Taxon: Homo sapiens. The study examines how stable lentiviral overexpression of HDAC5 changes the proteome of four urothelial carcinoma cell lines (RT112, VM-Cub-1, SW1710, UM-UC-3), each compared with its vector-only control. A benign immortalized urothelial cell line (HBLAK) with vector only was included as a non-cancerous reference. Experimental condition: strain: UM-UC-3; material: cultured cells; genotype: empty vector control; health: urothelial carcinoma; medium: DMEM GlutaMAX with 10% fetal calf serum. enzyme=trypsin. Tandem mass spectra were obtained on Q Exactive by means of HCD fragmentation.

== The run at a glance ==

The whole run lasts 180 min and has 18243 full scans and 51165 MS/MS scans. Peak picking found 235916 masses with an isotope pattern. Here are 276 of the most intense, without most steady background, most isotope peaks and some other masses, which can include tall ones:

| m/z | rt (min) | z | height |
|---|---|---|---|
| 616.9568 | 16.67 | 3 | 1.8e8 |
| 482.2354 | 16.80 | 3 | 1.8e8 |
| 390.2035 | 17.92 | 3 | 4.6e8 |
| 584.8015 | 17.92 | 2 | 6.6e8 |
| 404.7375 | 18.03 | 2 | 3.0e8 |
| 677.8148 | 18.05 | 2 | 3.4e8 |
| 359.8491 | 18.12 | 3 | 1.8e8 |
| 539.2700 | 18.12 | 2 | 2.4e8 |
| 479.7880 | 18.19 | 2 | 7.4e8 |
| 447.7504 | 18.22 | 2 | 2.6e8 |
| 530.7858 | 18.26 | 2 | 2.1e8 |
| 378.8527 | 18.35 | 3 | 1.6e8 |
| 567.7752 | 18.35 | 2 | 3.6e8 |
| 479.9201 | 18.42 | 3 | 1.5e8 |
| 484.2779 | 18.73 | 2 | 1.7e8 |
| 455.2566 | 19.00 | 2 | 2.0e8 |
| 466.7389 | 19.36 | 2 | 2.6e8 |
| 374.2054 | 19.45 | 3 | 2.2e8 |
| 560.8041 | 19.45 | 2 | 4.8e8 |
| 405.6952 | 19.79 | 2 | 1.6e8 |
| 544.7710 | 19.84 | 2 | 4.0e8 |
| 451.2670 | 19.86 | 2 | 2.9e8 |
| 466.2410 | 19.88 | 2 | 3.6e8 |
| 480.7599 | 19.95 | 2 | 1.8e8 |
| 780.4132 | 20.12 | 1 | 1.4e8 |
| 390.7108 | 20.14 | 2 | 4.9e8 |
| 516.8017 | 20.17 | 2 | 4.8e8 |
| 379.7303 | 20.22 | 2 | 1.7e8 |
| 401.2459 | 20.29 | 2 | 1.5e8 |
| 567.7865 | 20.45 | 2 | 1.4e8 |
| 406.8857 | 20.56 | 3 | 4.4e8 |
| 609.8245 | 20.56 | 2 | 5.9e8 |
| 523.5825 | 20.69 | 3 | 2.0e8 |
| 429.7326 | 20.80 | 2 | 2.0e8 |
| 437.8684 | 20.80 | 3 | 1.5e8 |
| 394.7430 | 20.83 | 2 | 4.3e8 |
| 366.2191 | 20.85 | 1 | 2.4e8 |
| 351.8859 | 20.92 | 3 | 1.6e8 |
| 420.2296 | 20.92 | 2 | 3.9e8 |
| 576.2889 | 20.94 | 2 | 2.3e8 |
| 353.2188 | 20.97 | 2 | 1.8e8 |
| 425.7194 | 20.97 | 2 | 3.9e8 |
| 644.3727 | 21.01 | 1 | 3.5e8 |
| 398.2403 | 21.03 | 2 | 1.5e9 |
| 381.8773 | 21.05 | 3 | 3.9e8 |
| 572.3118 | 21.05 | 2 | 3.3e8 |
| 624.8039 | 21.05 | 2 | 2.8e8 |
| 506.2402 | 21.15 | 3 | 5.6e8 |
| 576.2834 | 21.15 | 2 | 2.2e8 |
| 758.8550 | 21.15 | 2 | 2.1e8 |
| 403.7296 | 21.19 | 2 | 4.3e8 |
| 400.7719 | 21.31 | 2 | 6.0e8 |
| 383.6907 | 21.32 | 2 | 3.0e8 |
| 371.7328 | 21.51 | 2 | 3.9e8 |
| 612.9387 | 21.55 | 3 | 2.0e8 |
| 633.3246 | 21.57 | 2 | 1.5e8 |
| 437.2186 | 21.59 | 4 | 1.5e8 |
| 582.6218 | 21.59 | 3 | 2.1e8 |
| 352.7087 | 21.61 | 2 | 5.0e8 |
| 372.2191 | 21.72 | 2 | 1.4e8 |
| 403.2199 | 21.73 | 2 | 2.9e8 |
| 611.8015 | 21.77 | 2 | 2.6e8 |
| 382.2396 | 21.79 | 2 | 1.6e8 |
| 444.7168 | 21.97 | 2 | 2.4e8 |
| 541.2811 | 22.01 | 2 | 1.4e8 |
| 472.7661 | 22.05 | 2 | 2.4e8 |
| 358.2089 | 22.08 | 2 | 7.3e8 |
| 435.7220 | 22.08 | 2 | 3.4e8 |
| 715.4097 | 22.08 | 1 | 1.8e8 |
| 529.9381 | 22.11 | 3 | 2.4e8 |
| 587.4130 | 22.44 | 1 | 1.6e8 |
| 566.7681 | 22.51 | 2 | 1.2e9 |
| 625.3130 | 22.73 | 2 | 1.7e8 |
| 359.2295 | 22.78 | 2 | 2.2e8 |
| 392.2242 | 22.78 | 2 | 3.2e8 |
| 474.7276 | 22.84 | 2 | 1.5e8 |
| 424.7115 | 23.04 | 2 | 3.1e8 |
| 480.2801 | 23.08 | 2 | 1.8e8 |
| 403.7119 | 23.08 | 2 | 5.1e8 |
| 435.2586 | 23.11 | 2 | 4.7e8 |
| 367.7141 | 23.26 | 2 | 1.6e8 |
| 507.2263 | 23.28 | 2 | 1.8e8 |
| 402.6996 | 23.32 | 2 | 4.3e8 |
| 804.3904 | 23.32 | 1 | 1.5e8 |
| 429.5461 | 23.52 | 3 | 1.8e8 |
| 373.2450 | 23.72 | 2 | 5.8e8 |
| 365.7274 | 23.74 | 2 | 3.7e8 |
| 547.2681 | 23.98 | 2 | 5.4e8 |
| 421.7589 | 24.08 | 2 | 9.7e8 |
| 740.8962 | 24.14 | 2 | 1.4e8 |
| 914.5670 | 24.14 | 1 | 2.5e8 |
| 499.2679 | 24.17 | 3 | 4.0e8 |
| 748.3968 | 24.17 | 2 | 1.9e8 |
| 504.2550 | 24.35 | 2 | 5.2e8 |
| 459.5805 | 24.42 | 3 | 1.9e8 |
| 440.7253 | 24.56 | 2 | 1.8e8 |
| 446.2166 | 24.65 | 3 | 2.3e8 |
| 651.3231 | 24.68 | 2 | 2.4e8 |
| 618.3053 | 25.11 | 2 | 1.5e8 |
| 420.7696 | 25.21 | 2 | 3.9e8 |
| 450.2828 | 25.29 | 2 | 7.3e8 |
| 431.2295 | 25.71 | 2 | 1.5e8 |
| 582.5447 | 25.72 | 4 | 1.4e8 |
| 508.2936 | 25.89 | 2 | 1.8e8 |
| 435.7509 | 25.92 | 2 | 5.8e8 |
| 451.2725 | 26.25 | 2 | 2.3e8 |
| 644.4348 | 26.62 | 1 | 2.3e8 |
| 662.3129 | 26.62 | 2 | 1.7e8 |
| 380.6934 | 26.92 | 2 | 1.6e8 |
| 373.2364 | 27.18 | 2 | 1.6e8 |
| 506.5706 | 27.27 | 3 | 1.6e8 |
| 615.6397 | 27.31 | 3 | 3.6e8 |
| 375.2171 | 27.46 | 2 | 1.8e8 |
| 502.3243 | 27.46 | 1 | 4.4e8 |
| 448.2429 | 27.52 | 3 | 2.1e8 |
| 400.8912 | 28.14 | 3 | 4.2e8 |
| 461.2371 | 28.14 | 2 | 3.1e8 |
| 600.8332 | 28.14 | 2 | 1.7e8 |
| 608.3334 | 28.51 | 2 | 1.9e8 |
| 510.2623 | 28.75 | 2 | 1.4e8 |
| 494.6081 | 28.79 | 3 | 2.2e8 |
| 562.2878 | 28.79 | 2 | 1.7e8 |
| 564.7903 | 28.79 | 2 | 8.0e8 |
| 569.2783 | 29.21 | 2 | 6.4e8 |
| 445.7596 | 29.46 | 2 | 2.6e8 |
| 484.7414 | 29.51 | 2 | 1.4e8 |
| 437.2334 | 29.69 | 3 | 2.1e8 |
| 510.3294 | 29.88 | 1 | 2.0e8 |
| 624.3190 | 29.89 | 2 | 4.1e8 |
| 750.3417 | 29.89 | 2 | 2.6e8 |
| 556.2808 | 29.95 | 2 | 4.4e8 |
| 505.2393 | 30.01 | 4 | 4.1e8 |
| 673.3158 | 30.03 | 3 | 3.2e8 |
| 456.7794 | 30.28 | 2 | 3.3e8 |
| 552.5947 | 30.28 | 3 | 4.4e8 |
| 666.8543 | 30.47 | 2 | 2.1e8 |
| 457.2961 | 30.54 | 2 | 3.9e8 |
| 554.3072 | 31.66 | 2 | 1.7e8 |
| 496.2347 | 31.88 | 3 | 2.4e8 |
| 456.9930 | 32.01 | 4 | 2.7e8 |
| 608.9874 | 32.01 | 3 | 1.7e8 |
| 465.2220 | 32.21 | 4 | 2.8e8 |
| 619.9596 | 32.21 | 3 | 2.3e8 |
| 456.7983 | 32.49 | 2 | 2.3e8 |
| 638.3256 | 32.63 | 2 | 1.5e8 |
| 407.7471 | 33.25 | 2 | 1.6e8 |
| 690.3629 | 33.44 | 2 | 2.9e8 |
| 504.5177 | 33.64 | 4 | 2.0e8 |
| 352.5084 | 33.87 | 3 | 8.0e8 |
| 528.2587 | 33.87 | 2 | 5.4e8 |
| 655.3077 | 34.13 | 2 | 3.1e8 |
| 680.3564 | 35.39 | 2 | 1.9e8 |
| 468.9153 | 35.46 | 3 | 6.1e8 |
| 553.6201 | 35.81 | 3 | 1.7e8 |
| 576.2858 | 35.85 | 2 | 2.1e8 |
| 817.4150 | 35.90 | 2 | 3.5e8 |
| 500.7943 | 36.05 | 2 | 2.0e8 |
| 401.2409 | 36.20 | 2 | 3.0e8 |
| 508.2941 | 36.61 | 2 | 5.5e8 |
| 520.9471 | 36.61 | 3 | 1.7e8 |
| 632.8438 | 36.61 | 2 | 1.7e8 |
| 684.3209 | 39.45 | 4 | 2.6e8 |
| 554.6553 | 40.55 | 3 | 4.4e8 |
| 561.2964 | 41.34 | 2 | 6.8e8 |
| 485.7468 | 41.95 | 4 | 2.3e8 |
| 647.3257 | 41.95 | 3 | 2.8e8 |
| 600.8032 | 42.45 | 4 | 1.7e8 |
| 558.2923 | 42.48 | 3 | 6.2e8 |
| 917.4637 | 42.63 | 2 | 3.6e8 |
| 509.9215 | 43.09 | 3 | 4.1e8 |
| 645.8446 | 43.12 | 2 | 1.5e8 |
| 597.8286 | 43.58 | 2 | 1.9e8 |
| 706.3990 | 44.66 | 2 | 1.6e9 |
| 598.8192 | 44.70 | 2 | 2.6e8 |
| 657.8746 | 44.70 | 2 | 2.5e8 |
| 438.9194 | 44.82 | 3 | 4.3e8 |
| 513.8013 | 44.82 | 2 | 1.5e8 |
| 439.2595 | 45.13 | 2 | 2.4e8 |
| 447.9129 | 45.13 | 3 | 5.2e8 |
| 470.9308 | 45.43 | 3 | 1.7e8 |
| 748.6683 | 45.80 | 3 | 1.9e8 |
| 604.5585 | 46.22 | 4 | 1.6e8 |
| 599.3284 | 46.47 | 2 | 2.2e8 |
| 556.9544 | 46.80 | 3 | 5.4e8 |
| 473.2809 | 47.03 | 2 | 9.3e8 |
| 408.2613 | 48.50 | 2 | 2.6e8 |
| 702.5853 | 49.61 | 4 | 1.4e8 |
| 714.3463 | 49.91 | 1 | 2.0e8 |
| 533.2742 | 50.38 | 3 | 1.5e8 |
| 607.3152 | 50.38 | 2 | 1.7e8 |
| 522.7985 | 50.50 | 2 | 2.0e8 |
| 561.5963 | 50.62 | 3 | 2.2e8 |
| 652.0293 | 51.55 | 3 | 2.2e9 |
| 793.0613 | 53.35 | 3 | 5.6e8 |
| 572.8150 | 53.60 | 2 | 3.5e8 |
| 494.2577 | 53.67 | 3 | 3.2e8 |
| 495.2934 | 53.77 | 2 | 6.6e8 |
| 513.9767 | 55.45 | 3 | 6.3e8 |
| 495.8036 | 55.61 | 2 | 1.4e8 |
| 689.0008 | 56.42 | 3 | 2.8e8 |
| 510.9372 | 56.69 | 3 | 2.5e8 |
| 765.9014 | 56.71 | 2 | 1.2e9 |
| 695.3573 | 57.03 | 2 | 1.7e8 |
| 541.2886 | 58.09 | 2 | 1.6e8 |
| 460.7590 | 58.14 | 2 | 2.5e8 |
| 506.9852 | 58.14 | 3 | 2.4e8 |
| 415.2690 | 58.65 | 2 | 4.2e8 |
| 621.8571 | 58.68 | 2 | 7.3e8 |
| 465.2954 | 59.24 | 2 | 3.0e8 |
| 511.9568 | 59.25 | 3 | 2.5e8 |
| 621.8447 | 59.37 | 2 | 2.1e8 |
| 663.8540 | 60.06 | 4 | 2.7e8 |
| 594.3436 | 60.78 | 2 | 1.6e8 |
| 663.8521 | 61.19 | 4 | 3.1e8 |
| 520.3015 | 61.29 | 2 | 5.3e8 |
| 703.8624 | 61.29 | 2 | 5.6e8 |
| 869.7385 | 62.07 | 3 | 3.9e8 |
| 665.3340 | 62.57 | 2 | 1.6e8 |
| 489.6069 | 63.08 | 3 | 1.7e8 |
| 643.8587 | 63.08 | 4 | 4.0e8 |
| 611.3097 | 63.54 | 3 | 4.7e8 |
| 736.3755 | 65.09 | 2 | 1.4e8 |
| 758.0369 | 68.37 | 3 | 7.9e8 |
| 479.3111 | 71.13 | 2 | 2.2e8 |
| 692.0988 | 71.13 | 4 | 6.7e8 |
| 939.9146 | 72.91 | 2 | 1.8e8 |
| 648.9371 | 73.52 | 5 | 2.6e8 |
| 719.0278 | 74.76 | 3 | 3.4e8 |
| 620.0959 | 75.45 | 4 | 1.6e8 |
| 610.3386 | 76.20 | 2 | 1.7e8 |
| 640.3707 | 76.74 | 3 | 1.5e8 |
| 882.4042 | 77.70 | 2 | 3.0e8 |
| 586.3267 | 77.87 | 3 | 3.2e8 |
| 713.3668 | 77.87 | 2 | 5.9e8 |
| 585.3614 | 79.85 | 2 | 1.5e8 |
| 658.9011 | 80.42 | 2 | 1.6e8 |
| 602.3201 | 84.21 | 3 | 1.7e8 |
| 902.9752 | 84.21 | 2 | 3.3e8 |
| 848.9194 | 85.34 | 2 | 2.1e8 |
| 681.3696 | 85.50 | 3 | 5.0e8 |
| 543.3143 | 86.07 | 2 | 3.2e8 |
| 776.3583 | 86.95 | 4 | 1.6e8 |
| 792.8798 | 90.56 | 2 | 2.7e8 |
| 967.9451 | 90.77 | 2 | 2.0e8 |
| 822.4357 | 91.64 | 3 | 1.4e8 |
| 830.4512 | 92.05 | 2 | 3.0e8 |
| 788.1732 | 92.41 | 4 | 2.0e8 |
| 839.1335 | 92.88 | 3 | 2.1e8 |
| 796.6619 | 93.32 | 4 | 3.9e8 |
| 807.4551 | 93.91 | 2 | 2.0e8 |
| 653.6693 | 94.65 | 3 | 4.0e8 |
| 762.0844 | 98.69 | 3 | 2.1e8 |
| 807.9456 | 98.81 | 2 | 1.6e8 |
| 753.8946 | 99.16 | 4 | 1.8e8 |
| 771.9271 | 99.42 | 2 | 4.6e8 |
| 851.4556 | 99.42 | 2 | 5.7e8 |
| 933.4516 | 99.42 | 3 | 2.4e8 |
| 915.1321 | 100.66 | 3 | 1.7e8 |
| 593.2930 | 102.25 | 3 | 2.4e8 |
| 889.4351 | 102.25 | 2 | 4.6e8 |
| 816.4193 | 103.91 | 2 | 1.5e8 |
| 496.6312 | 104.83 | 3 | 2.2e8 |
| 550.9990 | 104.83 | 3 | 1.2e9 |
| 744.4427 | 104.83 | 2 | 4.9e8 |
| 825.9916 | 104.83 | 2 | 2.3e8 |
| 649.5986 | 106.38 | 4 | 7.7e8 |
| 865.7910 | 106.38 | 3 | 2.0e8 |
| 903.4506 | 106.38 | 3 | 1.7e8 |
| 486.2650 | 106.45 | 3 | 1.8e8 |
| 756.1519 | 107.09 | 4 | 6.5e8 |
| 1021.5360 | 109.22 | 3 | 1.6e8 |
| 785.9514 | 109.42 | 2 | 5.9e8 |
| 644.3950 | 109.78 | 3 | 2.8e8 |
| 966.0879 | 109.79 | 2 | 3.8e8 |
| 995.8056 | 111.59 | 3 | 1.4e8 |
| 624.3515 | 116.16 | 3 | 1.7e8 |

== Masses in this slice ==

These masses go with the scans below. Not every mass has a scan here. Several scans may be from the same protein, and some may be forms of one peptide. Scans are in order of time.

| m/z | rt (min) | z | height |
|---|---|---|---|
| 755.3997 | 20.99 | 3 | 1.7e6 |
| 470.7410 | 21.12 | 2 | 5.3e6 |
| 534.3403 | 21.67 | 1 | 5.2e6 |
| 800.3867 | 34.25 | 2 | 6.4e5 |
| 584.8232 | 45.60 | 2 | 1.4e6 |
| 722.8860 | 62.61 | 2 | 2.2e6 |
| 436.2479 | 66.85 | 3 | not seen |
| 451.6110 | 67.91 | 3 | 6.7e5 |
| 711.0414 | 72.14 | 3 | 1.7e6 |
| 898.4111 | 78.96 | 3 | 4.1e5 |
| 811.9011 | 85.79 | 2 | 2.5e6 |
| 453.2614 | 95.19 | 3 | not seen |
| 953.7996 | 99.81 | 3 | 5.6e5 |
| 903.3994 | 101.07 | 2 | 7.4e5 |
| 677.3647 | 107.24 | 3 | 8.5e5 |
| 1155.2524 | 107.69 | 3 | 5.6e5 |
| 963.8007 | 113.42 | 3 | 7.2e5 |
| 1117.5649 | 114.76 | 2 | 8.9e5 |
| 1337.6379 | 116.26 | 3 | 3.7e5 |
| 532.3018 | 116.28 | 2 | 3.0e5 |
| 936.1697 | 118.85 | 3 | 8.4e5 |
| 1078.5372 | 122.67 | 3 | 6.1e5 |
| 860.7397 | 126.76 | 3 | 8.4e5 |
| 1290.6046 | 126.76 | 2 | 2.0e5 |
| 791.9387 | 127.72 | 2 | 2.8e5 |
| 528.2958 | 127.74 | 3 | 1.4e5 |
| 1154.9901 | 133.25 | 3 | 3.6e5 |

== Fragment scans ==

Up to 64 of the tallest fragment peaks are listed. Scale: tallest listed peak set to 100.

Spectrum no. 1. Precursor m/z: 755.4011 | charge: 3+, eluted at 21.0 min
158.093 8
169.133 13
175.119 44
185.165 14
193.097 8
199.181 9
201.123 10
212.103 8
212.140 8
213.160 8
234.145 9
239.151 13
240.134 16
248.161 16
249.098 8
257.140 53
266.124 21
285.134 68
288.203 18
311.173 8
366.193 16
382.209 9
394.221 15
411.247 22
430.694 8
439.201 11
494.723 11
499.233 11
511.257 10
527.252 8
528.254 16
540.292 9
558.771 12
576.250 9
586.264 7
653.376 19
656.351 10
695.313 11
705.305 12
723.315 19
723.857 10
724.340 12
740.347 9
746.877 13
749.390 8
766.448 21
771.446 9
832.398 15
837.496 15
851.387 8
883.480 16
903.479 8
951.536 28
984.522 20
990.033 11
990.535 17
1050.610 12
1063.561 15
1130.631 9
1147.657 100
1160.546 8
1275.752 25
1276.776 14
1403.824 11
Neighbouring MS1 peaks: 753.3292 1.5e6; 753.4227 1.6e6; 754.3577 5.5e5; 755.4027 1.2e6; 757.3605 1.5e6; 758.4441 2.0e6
Possible sequences:
1. HFVDSHHQKPVNAIIEHVR via the M+1 peak (confidence 90%)
Identified fragments:
y1-NH3 158.093
y1 175.119
a2 257.140
int(HQ) 266.124
b2 285.134
int(PVN) 311.173
b3-H2O 366.193
int(PVNA) 382.209
y3-NH3 394.221
y3 411.247
b7^2 430.694
b8^2 494.723
b4 499.233
y4 540.292
b9^2 558.771
b5 586.264
y5 653.376
b6-H2O 705.305
b6 723.315
parent-NH3^3 749.390
y6 766.448
y7 837.496
y8 951.536
y17^2 990.033
y17^2 13C 990.535
y9 1050.610
y18^2 1063.561
y10-NH3 1130.631
y10 1147.657
y11 1275.752
y12 1403.824

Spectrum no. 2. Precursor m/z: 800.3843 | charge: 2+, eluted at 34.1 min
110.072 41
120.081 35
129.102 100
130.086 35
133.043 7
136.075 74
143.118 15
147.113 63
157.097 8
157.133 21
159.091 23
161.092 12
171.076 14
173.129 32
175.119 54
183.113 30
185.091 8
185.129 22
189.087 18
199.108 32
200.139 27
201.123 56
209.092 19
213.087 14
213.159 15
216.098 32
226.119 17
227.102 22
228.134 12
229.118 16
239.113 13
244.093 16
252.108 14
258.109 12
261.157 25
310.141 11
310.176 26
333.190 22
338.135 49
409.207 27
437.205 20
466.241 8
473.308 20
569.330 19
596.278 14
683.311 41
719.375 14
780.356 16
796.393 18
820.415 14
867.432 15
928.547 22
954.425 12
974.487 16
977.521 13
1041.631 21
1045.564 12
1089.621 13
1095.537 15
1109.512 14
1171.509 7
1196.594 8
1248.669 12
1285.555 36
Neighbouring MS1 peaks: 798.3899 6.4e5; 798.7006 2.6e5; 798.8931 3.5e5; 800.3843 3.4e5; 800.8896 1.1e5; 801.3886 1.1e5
Possible sequences:
1. TSSQTFQTGTVEWK (confidence 95%)
Source protein: Peptide-N(4)-(N-acetyl-beta-glucosaminyl)asparagine amidase (NGLY1, Q96IV0)
Identified fragments:
immonium F 120.081
y1-H2O 129.102
y1-NH3 130.086
y1 147.113
immonium W 159.091
a2 161.092
b2-H2O 171.076
b2 189.087
b3-H2O 258.109
y2 333.190
y6 719.375
b7 780.356
y7 820.415
y9 1095.537
y10 1196.594

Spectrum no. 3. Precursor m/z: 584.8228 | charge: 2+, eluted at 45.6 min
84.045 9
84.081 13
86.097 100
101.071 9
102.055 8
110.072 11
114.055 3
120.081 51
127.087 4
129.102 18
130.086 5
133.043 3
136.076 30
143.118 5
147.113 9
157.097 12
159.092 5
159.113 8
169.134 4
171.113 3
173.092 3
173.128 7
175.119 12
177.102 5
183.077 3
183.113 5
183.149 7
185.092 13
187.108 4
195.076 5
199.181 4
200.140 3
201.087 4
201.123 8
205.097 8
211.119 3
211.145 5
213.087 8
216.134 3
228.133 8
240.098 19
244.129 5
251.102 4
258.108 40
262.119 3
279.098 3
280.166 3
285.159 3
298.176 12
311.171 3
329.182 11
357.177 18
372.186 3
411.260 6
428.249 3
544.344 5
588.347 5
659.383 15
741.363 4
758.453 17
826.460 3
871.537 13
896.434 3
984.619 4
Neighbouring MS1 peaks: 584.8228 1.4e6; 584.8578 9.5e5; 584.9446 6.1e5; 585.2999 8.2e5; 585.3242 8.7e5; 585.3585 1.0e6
Possible sequences:
1. FGGSYIVQGLK (confidence 90%)
Source protein: Protein timeless homolog (TIMELESS, Q9UNS1)
Identified fragments:
immonium Q-NH3 84.045
immonium K-NH3 84.081
immonium L/I 86.097
immonium Q 101.071
immonium F 120.081
y1-H2O 129.102
y1-NH3 130.086
immonium Y 136.076
y1 147.113
a2 177.102
b2 205.097
b3 262.119
y4-NH3 428.249
y5 544.344

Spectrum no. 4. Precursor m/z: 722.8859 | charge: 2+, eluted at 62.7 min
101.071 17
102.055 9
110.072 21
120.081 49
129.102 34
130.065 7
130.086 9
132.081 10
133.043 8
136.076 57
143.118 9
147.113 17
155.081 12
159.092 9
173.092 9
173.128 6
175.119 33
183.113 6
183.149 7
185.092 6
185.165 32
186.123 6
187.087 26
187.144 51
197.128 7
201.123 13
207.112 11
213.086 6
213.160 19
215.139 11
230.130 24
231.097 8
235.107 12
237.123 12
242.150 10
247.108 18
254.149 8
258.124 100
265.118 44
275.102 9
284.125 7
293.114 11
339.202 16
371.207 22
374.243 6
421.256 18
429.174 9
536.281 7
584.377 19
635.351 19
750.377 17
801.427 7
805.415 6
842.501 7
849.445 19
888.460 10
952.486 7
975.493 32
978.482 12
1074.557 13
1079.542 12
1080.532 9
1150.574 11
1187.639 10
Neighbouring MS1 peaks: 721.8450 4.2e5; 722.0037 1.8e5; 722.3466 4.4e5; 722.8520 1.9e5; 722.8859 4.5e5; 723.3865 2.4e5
Possible sequences:
1. AWLVSSGC(cam)PLQVK (confidence 99%)
Source protein: SURP and G-patch domain-containing protein 2 (SUGP2, Q8IX01)
Identified fragments:
immonium Q 101.071
y1-H2O 129.102
y1-NH3 130.086
immonium C(cam) 133.043
y1 147.113
immonium W 159.092
a2 230.130
b2 258.124
int(PLQ) 339.202
b3 371.207
y3 374.243
y5 584.377
y7 801.427
y8 888.460
y9 975.493
y10 1074.557
y11 1187.639

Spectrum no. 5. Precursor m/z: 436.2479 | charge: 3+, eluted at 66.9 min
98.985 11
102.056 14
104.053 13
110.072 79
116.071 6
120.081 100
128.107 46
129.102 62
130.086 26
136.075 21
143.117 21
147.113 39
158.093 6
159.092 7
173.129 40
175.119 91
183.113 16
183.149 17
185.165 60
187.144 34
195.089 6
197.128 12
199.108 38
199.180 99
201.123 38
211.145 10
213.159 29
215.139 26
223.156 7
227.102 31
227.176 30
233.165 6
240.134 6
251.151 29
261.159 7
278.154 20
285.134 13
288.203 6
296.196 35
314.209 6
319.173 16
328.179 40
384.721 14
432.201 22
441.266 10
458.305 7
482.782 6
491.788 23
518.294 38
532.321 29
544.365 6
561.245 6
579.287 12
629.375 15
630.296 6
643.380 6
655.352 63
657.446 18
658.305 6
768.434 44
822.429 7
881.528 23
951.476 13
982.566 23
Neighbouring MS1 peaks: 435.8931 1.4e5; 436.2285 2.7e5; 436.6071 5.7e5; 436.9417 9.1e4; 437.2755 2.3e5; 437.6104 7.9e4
Possible sequences:
1. HGVGLDVPPIFR (confidence 90%)
Source protein: Schlafen family member 5 (SLFN5, Q08AF3)
Identified fragments:
immonium H 110.072
immonium F 120.081
y1-NH3 158.093
y1 175.119
b2 195.089
y4 532.321
b6 579.287
y5 629.375

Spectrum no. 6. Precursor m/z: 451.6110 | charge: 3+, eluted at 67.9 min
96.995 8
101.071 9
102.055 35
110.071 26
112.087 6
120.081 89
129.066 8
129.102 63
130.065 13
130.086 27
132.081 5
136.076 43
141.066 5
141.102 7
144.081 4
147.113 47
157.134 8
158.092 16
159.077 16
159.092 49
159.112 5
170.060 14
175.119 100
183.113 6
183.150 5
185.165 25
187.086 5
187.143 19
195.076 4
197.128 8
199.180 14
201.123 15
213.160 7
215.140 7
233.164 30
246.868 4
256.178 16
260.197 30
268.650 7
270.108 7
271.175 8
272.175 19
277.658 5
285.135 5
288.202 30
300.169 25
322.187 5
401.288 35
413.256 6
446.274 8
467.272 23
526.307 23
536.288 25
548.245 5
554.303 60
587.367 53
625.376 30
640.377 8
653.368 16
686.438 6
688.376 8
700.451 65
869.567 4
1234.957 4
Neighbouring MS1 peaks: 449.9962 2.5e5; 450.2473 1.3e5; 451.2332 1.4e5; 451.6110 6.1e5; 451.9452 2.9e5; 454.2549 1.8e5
Possible sequences:
1. RVPNSVLWLLR (confidence 99%)
Source protein: UDP-N-acetylglucosamine--peptide N-acetylglucosaminyltransferase 110 kDa subunit (OGT, O15294)
Identified fragments:
immonium R-NH3 112.087
b2-NH3^2 120.081
y1-NH3 158.092
immonium W 159.092
y1 175.119
int(VL-CO) 185.165
int(VP) 197.128
int(VL) 213.160
b2 256.178
b5-H2O^2 268.650
y2-NH3 271.175
int(LW-CO) 272.175
b5^2 277.658
y2 288.202
int(LW) 300.169
y3 401.288
int(LWL) 413.256
b4 467.272
a5 526.307
b5-H2O 536.288
b5 554.303
y4 587.367
a6 625.376
b6 653.368
y5 700.451

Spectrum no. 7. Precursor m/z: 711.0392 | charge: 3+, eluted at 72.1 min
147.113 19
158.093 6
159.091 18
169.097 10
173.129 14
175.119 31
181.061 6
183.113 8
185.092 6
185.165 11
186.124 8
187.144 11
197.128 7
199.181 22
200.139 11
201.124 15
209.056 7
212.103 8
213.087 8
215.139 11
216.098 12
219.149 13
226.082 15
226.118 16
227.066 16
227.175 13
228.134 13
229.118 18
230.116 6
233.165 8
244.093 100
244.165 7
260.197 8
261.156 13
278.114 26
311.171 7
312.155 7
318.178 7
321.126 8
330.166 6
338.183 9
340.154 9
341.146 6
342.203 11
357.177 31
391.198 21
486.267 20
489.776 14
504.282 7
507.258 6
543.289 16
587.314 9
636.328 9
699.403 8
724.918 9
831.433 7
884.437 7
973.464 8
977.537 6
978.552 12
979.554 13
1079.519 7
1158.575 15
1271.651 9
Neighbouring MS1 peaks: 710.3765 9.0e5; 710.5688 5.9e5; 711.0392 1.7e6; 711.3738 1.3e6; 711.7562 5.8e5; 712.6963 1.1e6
Possible sequences:
1. DQLIYNLLK(cam)EEQTPQNK (confidence 75%)
Source protein: L-lactate dehydrogenase A chain (LDHA, P00338), if the peptide is right
Identified fragments:
y1 147.113
a2 216.098
b2-H2O 226.082
b2-NH3 227.066
b2 244.093
y2 261.156
b3-NH3 340.154
b3 357.177
int(IYN) 391.198
y4 486.267
int(LIYN) 504.282
y5 587.314
y10^2 636.328
y13^2 831.433
y8 973.464
y9 1158.575
y10 1271.651

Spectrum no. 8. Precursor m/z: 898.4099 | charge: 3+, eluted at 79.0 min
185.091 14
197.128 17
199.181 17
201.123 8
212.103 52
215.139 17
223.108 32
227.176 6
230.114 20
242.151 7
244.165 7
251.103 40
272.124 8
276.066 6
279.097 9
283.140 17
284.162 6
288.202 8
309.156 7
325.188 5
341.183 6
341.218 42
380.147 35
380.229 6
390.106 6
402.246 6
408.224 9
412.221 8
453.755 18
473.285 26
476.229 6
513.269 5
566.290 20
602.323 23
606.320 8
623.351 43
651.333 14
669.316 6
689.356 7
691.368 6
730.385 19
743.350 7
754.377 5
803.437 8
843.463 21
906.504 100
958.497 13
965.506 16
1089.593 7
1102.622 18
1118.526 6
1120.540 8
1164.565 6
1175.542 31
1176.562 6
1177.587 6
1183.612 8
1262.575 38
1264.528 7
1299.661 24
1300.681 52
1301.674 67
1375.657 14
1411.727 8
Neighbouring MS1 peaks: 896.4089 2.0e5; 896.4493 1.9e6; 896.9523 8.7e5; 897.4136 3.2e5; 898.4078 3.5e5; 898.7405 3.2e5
Possible sequences:
1. GATLAGTDLENC(cam)DLSGC(cam)DLQEANLR (confidence 99%)
Source protein: BTB/POZ domain-containing protein KCTD9 (KCTD9, Q7L273)
Identified fragments:
b3-H2O 212.103
b3 230.114
int(LAG) 242.151
y2 288.202
b4-H2O 325.188
int(NC(cam)D) 390.106
y3 402.246
y4 473.285
y5 602.323
b8-H2O 669.316
y6 730.385
y7 843.463
y8 958.497
y9 1118.526
y10 1175.542
y11 1262.575
y12 1375.657

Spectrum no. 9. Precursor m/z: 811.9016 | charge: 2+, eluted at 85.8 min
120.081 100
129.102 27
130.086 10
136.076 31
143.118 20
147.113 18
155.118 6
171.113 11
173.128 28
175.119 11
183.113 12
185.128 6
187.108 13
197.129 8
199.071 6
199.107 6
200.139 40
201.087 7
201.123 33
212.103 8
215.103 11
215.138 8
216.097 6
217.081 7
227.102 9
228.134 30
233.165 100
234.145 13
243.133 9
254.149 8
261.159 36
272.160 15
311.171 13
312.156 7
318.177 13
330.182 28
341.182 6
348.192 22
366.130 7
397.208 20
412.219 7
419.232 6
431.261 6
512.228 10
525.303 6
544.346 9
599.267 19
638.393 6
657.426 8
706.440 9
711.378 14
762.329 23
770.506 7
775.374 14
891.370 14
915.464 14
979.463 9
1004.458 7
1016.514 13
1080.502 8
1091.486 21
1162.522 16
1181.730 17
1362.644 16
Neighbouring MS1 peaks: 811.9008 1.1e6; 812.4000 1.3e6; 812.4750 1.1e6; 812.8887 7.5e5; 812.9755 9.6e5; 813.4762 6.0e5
Possible sequences:
1. FISLASLEYSDYSK (confidence 99%)
Source protein: Translation initiation factor eIF2B subunit alpha (EIF2B1, Q14232)
Identified fragments:
immonium F 120.081
y1-H2O 129.102
y1-NH3 130.086
immonium Y 136.076
y1 147.113
int(IS-CO) 173.128
int(IS-H2O) 183.113
int(LA) 185.128
int(IS) 201.123
int(LE-CO) 215.138
a2 233.165
y2 234.145
int(LE) 243.133
int(SLA-H2O) 254.149
b2 261.159
int(SLA) 272.160
b3-H2O 330.182
b3 348.192
int(YSD) 366.130
y3 397.208
y5 599.267
y6 762.329
y7 891.370
y8 1004.458
y9 1091.486
y10 1162.522
y12 1362.644
Probable co-eluting peptide: NLTNPNTVIILIGNK [z=2] - b2 228.134, y3 318.177, y4 431.261, y5 544.346, y6 657.426, y11 1181.730

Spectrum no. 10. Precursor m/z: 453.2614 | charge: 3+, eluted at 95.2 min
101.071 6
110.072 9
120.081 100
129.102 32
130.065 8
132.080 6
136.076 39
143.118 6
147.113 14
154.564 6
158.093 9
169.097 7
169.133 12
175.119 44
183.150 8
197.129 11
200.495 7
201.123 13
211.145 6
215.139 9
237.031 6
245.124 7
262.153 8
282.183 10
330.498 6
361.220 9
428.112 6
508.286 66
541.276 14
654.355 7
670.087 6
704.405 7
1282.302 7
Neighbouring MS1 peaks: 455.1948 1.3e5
Possible sequences:
1. APLVC(cam)LPVFVSR (confidence 99%)
Source protein: Ester hydrolase C11orf54 (C11orf54, Q9H0W9)
Identified fragments:
immonium F 120.081
y1-NH3 158.093
b2 169.097
int(PV-CO) 169.133
y1 175.119
int(PL-CO) 183.150
int(PV) 197.129
int(PL) 211.145
y2-NH3 245.124
y2 262.153
b3 282.183
y3 361.220
y4 508.286
b5 541.276
b6 654.355
y6 704.405

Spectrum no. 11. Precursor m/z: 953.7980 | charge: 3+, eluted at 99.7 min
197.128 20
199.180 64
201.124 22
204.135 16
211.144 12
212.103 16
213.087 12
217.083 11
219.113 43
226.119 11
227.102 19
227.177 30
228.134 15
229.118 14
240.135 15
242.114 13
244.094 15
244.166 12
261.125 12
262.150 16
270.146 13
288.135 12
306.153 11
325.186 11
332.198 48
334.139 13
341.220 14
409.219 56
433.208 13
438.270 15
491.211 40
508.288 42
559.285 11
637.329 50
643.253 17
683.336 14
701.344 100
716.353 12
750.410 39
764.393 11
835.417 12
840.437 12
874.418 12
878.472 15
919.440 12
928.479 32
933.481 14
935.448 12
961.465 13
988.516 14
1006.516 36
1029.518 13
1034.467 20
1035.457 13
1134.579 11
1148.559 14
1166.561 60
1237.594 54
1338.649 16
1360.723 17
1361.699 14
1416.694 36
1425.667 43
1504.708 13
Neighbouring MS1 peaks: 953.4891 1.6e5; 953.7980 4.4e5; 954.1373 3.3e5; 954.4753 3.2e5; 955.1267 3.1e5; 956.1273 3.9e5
Possible sequences:
1. LISDAGYQGEITSVSTAC(cam)QQLEVFSR (confidence 99%)
Source protein: Negative elongation factor C/D (NELFCD, Q8IXH7)
Identified fragments:
a2 199.180
int(IS) 201.124
b2 227.177
int(EV) 229.118
int(DAG) 244.094
y2 262.150
y3 409.219
y4 508.288
y5 637.329
y6 750.410
y7 878.472
y8-H2O 988.516
y8 1006.516
b10 1034.467
y9-H2O 1148.559
y9 1166.561
y10 1237.594
y11 1338.649
b14-H2O 1416.694
y12 1425.667
b15-NH3 1504.708

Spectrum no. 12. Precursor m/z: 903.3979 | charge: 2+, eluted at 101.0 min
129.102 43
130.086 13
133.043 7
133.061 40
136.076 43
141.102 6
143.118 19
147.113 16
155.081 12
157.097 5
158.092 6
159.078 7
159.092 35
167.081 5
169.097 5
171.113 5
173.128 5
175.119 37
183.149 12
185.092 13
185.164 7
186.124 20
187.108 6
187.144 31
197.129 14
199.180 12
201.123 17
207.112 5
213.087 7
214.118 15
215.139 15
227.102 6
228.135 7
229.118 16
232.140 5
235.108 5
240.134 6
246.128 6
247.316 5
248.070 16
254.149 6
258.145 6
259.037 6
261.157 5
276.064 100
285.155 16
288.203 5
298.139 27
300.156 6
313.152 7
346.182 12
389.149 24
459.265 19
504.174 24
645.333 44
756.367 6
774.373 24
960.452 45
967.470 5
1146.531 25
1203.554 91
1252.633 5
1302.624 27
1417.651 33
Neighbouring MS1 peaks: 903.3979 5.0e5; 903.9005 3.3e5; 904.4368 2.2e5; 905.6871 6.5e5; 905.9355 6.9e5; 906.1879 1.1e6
Possible sequences:
1. DC(cam)IDVGWWEGELNGR (confidence 99%)
Source protein: SH3 domain-containing kinase-binding protein 1 (SH3KBP1, Q96B97)
Identified fragments:
int(VG-CO) 129.102
immonium C(cam) 133.043
int(VG) 157.097
y1-NH3 158.092
immonium W 159.092
y1 175.119
int(ID-CO) 201.123
int(LN) 228.135
int(ID) 229.118
y2 232.140
a2 248.070
b2 276.064
int(LNG) 285.155
int(GEL) 300.156
y3 346.182
b3 389.149
y4 459.265
b4 504.174
y6 645.333
y7-H2O 756.367
y7 774.373
y8 960.452
y9 1146.531
y10 1203.554
y11 1302.624
y12 1417.651

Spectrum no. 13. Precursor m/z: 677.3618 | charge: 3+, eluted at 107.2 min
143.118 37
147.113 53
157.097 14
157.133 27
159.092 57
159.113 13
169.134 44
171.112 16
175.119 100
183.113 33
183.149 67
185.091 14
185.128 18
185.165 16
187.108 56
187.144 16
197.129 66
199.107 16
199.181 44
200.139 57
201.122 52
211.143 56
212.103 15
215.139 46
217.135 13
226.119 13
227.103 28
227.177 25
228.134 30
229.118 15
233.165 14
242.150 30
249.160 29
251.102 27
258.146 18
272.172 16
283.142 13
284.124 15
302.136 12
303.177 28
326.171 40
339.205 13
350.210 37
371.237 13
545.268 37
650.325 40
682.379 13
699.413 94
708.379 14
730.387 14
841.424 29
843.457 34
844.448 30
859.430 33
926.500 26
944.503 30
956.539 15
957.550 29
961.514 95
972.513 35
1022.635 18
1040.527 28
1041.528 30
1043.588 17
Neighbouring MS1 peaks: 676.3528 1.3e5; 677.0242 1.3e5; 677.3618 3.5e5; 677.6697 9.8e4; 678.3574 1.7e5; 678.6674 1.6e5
Possible sequences:
1. ISGSVAWRVARGEM(cam)GLQR (confidence 30%)
Source protein: Peptide-N(4)-(N-acetyl-beta-glucosaminyl)asparagine amidase (NGLY1, Q96IV0), if the peptide is right
Identified fragments:
immonium W 159.092
y1 175.119
b2-H2O 183.113
b2 201.122
b3 258.146
y2 303.177
y14^2 843.457
b9 956.539

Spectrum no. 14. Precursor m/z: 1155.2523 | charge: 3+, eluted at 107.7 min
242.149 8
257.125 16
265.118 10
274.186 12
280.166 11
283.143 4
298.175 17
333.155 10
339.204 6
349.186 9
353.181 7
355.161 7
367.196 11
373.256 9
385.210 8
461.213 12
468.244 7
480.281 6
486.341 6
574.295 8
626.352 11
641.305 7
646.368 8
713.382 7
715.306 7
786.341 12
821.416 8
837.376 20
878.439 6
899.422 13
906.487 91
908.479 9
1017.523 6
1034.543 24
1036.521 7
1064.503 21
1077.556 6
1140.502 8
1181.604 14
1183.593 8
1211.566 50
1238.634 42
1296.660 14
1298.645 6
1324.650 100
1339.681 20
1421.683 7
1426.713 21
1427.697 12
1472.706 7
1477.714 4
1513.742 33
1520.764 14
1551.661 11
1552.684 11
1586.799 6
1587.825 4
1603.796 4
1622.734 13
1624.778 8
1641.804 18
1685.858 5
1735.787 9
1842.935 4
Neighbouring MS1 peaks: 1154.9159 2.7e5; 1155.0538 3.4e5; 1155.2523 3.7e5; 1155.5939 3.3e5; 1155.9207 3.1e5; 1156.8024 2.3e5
Possible sequences:
1. VVQELDHGGEFIPVTSLQSSTGFQPYC(cam)LVVR via the M+1 peak (confidence 90%)
Source protein: Gasdermin-D (GSDMD, P57764)
Identified fragments:
int(LQ) 242.149
y2 274.186
int(PVT-H2O) 280.166
int(PVT) 298.175
int(GFQ) 333.155
y3 373.256
int(PVTS) 385.210
y4 486.341
int(PVTSLQ) 626.352
y5 646.368
b7 821.416
b8 878.439
y7 906.487
y8-NH3 1017.523
y8 1034.543
b10 1064.503
y9 1181.604
b11 1211.566
y10 1238.634
a12 1296.660
b12 1324.650
y11 1339.681
y12 1426.713
y13 1513.742
b14 1520.764
b15-H2O 1603.796
y14-NH3 1624.778
y14 1641.804

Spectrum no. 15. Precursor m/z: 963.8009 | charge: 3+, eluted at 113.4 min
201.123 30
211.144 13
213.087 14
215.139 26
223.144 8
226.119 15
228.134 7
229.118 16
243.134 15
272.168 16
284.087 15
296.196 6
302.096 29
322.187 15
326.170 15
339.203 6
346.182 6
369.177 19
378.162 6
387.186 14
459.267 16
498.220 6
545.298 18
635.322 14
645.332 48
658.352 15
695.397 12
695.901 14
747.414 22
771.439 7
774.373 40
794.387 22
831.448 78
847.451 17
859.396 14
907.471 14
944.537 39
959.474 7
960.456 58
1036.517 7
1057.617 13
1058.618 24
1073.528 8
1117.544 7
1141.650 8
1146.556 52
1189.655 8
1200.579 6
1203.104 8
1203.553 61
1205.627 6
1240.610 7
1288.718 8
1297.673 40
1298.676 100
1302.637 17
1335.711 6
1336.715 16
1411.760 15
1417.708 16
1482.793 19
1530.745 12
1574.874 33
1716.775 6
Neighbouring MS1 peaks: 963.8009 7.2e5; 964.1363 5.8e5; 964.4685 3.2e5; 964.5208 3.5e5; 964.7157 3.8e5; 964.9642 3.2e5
Possible sequences:
1. EGDIVTLINKDC(cam)IDVGWWEGELNGR via the M+1 peak (confidence 55%)
2. EGDIVTLIN(deam)KDC(cam)IDVGWWEGELNGR (confidence 30%)
The 1 Da shift has two readings: isotope or deamidation.
Source protein: SH3 domain-containing kinase-binding protein 1 (SH3KBP1, Q96B97)
Identified fragments for the leading candidate:
b3-H2O 284.087
b3 302.096
y3 346.182
y4 459.267
y6 645.332
y7 774.373
y8 960.456
y10 1203.553
y11 1302.637
y13 1530.745

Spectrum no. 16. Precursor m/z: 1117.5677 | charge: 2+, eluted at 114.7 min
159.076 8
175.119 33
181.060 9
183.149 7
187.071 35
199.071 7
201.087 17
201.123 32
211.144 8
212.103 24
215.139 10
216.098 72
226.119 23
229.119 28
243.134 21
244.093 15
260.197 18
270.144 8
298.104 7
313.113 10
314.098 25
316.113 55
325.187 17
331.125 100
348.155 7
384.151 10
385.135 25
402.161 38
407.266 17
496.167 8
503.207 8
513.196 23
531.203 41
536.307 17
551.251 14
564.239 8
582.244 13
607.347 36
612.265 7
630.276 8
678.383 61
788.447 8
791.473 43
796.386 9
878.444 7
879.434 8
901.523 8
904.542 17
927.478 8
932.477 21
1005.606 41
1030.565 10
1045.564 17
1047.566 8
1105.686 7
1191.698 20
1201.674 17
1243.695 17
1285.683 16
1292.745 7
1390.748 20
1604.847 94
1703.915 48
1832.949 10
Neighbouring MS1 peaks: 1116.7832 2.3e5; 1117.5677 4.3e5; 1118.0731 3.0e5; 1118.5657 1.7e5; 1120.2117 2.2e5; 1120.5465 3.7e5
Possible sequences:
1. SQDAEVGD(-h2o)GTTSVTLLAAEFLK (confidence 55%)
2. SQDAEVGDGT(-h2o)TSVTLLAAEFLK (confidence 30%)
The fragments leave the site open.
Source protein: T-complex protein 1 subunit eta (CCT7, Q99832)
Identified fragments for the leading candidate:
int(GT) 159.076
int(DA) 187.071
b2-NH3 199.071
int(AE) 201.087
int(VT) 201.123
int(TL) 215.139
b2 216.098
int(EV) 229.119
int(QD) 244.093
y2 260.197
int(DAE-H2O) 298.104
b3-H2O 313.113
b3-NH3 314.098
int(DAE) 316.113
b3 331.125
int(AEF) 348.155
b4-H2O 384.151
b4-NH3 385.135
b4 402.161
y3 407.266
a5 503.207
b5-H2O 513.196
b5 531.203
y4 536.307
y5 607.347
b6-H2O 612.265
b6 630.276
y6 678.383
y7 791.473
y8 904.542
y9 1005.606
y11 1191.698
y12 1292.745
y16 1604.847
y17 1703.915
y18 1832.949

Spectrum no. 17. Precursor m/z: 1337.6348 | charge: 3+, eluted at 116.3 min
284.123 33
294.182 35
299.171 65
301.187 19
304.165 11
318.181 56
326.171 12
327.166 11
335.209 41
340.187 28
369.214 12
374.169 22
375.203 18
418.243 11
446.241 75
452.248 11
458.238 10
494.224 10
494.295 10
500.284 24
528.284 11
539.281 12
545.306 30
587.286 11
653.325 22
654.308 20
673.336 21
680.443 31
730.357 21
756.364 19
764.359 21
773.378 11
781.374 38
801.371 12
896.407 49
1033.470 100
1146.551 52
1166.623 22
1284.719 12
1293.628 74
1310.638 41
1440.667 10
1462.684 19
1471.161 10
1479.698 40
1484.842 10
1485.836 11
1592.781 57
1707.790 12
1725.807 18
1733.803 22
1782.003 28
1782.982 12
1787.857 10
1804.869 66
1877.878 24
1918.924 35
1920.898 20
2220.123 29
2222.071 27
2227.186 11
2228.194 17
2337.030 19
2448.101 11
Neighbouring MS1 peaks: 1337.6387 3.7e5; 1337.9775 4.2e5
Possible sequences:
1. FVAQVGPEIEQFSIEN(deam)STDNPDLWFLHDQNSSAFK (confidence 70%)
2. FVAQVGPEIEQFSIENSTDN(deam)PDLWFLHDQNSSAFK (confidence 20%)
The fragments leave the site open.
Source protein: SURP and G-patch domain-containing protein 2 (SUGP2, Q8IX01)
Identified fragments for the leading candidate:
int(GPE) 284.123
y2 294.182
int(VAQ) 299.171
b3 318.181
int(PDL) 326.171
y6^2 327.166
int(PEI) 340.187
a4 418.243
b4 446.241
y4 452.248
b5-NH3 528.284
y5 539.281
b5 545.306
y6 653.325
y7-NH3 764.359
y7 781.374
y8 896.407
y9 1033.470
y10 1146.551
y11 1293.628
y12-NH3 1462.684
y25^2 1471.161
y12 1479.698
y13 1592.781
y14 1707.790
y30^2 1733.803
y15-NH3 1787.857
y15 1804.869
y16 1918.924
y20 2337.030
y21-H2O 2448.101

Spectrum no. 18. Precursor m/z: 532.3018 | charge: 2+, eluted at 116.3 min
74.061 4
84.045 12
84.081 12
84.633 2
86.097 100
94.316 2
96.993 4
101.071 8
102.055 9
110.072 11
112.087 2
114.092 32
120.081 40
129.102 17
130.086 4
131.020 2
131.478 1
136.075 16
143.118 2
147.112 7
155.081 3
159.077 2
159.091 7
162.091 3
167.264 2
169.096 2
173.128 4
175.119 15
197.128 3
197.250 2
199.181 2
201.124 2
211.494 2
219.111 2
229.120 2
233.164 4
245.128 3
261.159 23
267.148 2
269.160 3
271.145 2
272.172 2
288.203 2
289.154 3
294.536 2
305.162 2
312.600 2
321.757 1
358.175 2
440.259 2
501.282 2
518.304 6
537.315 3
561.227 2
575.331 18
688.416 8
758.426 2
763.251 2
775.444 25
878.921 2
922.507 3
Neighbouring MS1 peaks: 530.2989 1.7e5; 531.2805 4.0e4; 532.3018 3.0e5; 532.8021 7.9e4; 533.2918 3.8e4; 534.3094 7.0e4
Possible sequences:
1. LDFLWKNK (confidence 95%)
Source protein: Adenylate cyclase type 2 (ADCY2, Q08462)
Identified fragments:
immonium K-NH3 84.081
immonium L/I 86.097
immonium F 120.081
y1-H2O 129.102
y1-NH3 130.086
y1 147.112
immonium W 159.091
a2 201.124
b2 229.120
y2 261.159
b3-H2O 358.175
y4 575.331
y5 688.416

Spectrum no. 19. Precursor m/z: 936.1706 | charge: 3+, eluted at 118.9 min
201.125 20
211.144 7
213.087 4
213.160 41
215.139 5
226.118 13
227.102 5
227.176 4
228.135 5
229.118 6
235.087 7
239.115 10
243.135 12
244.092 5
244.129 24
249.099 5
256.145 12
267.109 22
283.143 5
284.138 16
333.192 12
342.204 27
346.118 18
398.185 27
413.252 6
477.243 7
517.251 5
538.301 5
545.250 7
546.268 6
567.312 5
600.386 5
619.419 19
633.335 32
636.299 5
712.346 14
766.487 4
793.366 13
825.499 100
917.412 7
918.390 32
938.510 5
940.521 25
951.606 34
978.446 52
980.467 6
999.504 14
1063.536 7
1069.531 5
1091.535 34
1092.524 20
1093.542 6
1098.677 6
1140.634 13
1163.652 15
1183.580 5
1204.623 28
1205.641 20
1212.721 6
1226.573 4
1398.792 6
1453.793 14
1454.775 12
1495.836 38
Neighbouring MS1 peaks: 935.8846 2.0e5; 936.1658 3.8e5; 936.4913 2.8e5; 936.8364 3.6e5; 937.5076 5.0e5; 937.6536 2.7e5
Possible sequences:
1. VLEVTEEFGVHLAELTVDPQGALAIR (confidence 90%)
Source protein: Importin-9 (IPO9, Q96P70)
Identified fragments:
b2 213.160
int(PQG) 283.143
b3 342.204
y8^2 413.252
int(PQGALA) 538.301
y6 600.386
y8 825.499
y9 940.521
y11 1140.634
y14 1453.793

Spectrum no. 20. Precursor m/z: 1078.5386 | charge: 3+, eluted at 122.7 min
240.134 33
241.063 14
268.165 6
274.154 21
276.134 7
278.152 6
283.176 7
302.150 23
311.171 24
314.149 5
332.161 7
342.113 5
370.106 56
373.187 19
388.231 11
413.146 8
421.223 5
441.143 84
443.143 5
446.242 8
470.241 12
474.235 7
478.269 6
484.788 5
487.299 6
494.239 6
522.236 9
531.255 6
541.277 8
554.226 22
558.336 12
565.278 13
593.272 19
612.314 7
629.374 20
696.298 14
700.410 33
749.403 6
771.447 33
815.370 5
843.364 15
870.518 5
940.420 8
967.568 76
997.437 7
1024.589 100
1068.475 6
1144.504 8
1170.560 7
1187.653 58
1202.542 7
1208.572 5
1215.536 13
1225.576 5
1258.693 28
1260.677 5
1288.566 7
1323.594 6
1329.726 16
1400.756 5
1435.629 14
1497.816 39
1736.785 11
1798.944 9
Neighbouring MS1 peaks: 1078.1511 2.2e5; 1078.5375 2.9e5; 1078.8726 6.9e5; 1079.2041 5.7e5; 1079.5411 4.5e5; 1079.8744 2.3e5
Possible sequences:
1. GYPGFAPSYGYQFPGFPAAAYGPVAAAAVAAAR (confidence 99%)
Source protein: RNA-binding protein Musashi homolog 2 (MSI2, Q96DH6)
Identified fragments:
int(PAA) 240.134
int(PVA) 268.165
int(QF) 276.134
int(PGF) 302.150
int(PAAA) 311.171
int(QFP) 373.187
y4 388.231
int(PGFAP) 470.241
int(PAAAY) 474.235
y5 487.299
a5 494.239
b5 522.236
int(PAAAYG) 531.255
int(PGFPAA) 541.277
y6 558.336
a6 565.278
b6 593.272
y7 629.374
int(PSYGYQ) 696.298
y8 700.410
y9 771.447
y10 870.518
b9 940.420
y11 967.568
b10 997.437
y12 1024.589
y13 1187.653
y14 1258.693
b12 1288.566
y15 1329.726
y16 1400.756
b13 1435.629
y17 1497.816
b16 1736.785

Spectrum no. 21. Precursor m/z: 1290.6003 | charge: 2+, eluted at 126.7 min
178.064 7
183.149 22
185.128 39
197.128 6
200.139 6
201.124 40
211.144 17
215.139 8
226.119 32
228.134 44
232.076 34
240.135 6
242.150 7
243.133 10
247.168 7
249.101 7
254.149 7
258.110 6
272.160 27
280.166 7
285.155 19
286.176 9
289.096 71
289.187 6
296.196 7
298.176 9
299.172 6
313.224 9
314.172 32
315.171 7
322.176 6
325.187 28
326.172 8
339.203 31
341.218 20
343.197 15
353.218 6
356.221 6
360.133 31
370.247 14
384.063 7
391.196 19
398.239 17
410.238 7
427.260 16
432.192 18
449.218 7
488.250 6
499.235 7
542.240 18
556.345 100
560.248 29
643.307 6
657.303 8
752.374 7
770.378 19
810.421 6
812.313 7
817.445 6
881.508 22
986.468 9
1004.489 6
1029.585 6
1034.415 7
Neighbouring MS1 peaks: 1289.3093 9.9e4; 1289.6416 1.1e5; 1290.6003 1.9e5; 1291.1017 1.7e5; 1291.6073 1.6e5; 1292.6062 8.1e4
Possible sequences:
1. SLAC(cam)QPISFSGFGAEDDDLGGLGLGP (confidence 90%)
Source protein: DNA polymerase delta subunit 2 (POLD2, P49005)
Identified fragments:
b2 201.124
int(LGG) 228.134
b3-H2O 254.149
int(GAE) 258.110
b3 272.160
int(PIS-H2O) 280.166
int(GGLG) 285.155
y3 286.176
int(PIS) 298.176
y4-H2O 325.187
int(QPI) 339.203
int(LGGL) 341.218
y4 343.197
int(AC(cam)Q) 360.133
b4 432.192
int(C(cam)QPI) 499.235
b5-H2O 542.240
b5 560.248
b6 657.303
b7-H2O 752.374
b7 770.378
b9-H2O 986.468
b9 1004.489

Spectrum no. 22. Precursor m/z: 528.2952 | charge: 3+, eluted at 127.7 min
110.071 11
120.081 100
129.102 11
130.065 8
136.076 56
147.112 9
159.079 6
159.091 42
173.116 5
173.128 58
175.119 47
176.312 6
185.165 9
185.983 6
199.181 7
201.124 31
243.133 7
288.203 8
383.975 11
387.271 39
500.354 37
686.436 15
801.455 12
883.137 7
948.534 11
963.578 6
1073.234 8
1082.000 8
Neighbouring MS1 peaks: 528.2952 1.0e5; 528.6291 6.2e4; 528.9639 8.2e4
Possible sequences:
1. SLYSALFDWIVLR (confidence 99%)
Source protein: Unconventional myosin-IXb (MYO9B, Q13459)
Identified fragments:
immonium F 120.081
immonium Y 136.076
immonium W 159.091
a2 173.128
y1 175.119
b2 201.124
y2 288.203
y3 387.271
y4 500.354
y5 686.436
y6 801.455
y7 948.534

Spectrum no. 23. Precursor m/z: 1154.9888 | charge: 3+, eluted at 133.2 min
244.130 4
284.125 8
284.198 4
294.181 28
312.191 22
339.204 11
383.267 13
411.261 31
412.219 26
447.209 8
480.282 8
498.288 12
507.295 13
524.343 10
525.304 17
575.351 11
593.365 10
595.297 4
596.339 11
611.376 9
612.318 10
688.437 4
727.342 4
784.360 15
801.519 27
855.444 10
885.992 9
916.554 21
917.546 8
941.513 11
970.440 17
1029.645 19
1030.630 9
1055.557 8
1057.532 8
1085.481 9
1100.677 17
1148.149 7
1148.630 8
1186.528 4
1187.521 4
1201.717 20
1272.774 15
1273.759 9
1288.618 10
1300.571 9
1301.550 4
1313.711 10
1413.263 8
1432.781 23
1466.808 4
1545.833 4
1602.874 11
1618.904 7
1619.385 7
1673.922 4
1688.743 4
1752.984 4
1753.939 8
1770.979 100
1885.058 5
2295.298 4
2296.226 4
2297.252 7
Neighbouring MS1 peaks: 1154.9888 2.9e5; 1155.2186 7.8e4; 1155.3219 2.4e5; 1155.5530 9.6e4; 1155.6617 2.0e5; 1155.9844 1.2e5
Possible sequences:
1. LIPTLVSIMQAPADKIPAGLC(cam)ATAIDILTTVVR via the M+1 peak (confidence 80%)
2. LIPTLVSIMQ(deam)APADKIPAGLC(cam)ATAIDILTTVVR (confidence 5%)
The 1 Da shift has two readings: isotope or deamidation.
Source protein: Importin-9 (IPO9, Q96P70)
Identified fragments for the leading candidate:
int(DK) 244.130
int(PAD) 284.125
int(IPT-H2O) 294.181
int(IPT) 312.191
int(IPAG) 339.204
int(PTLV) 411.261
int(PADK) 412.219
int(PADKI) 525.304
y5 575.351
int(PTLVSI) 611.376
y6 688.437
y7 801.519
y17^2 885.992
y8 916.554
y9 1029.645
y10 1100.677
y22^2 1148.149
parent-H2O^3 1148.630
y11 1201.717
y12 1272.774
y27^2 1413.263
y13 1432.781
y15 1602.874
y16 1673.922
y17-H2O 1752.984
y17-NH3 1753.939
y17 1770.979
y22 2295.298

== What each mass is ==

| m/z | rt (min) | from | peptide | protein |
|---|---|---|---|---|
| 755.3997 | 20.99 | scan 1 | HFVDSHHQKPVNAIIEHVR via the M+1 peak | - |
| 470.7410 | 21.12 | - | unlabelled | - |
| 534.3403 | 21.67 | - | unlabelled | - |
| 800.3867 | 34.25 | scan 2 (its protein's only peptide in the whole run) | TSSQTFQTGTVEWK | NGLY1 (rests on one peptide) |
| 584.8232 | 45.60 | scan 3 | FGGSYIVQGLK | TIMELESS |
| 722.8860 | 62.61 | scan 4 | AWLVSSGC(cam)PLQVK | SUGP2 |
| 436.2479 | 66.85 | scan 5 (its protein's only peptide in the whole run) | HGVGLDVPPIFR | SLFN5 (rests on one peptide) |
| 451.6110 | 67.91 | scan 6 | RVPNSVLWLLR | OGT |
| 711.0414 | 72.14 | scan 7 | DQLIYNLLK(cam)EEQTPQNK (uncertain) | LDHA, if the peptide is right |
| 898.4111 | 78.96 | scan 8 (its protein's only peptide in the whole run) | GATLAGTDLENC(cam)DLSGC(cam)DLQEANLR | KCTD9 (rests on one peptide) |
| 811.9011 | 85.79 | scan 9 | FISLASLEYSDYSK | EIF2B1 |
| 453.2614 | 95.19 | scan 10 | APLVC(cam)LPVFVSR | C11orf54 |
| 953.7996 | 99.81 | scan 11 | LISDAGYQGEITSVSTAC(cam)QQLEVFSR | NELFCD |
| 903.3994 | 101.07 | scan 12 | DC(cam)IDVGWWEGELNGR | SH3KBP1 |
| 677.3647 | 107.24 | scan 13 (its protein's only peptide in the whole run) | ISGSVAWRVARGEM(cam)GLQR (only a guess) | NGLY1, if the peptide is right (rests on one peptide) |
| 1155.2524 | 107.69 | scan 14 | VVQELDHGGEFIPVTSLQSSTGFQPYC(cam)LVVR via the M+1 peak | GSDMD |
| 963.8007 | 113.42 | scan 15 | EGDIVTLINKDC(cam)IDVGWWEGELNGR via the M+1 peak (uncertain) | SH3KBP1 |
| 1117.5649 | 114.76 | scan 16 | SQDAEVGD(-h2o)GTTSVTLLAAEFLK (site uncertain) | CCT7 |
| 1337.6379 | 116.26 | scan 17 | FVAQVGPEIEQFSIEN(deam)STDNPDLWFLHDQNSSAFK (site uncertain) | SUGP2 |
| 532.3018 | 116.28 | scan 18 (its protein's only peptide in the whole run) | LDFLWKNK | ADCY2 (rests on one peptide) |
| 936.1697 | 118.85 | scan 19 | VLEVTEEFGVHLAELTVDPQGALAIR | IPO9 |
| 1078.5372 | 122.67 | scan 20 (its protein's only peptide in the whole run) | GYPGFAPSYGYQFPGFPAAAYGPVAAAAVAAAR | MSI2 (rests on one peptide) |
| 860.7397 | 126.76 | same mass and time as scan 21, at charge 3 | SLAC(cam)QPISFSGFGAEDDDLGGLGLGP | POLD2 |
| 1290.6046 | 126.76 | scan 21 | SLAC(cam)QPISFSGFGAEDDDLGGLGLGP | POLD2 |
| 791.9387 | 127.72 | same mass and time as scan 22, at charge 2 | SLYSALFDWIVLR | MYO9B |
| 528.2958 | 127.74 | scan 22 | SLYSALFDWIVLR | MYO9B |
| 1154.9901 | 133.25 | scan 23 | LIPTLVSIMQAPADKIPAGLC(cam)ATAIDILTTVVR via the M+1 peak (uncertain) | IPO9 |

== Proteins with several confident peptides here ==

- Scans 4 and 17: 2 peptides of SURP and G-patch domain-containing protein 2 (SUGP2, Q8IX01). These scans cover residues 533-545 and 794-828 of its 1082 residues.
- Scans 12 and 15: 2 peptides of SH3 domain-containing kinase-binding protein 1 (SH3KBP1, Q96B97). These scans cover residues 290-314 of its 665 residues.
- Scans 19 and 23: 2 peptides of Importin-9 (IPO9, Q96P70). These scans cover residues 49-74 and 647-679 of its 1041 residues.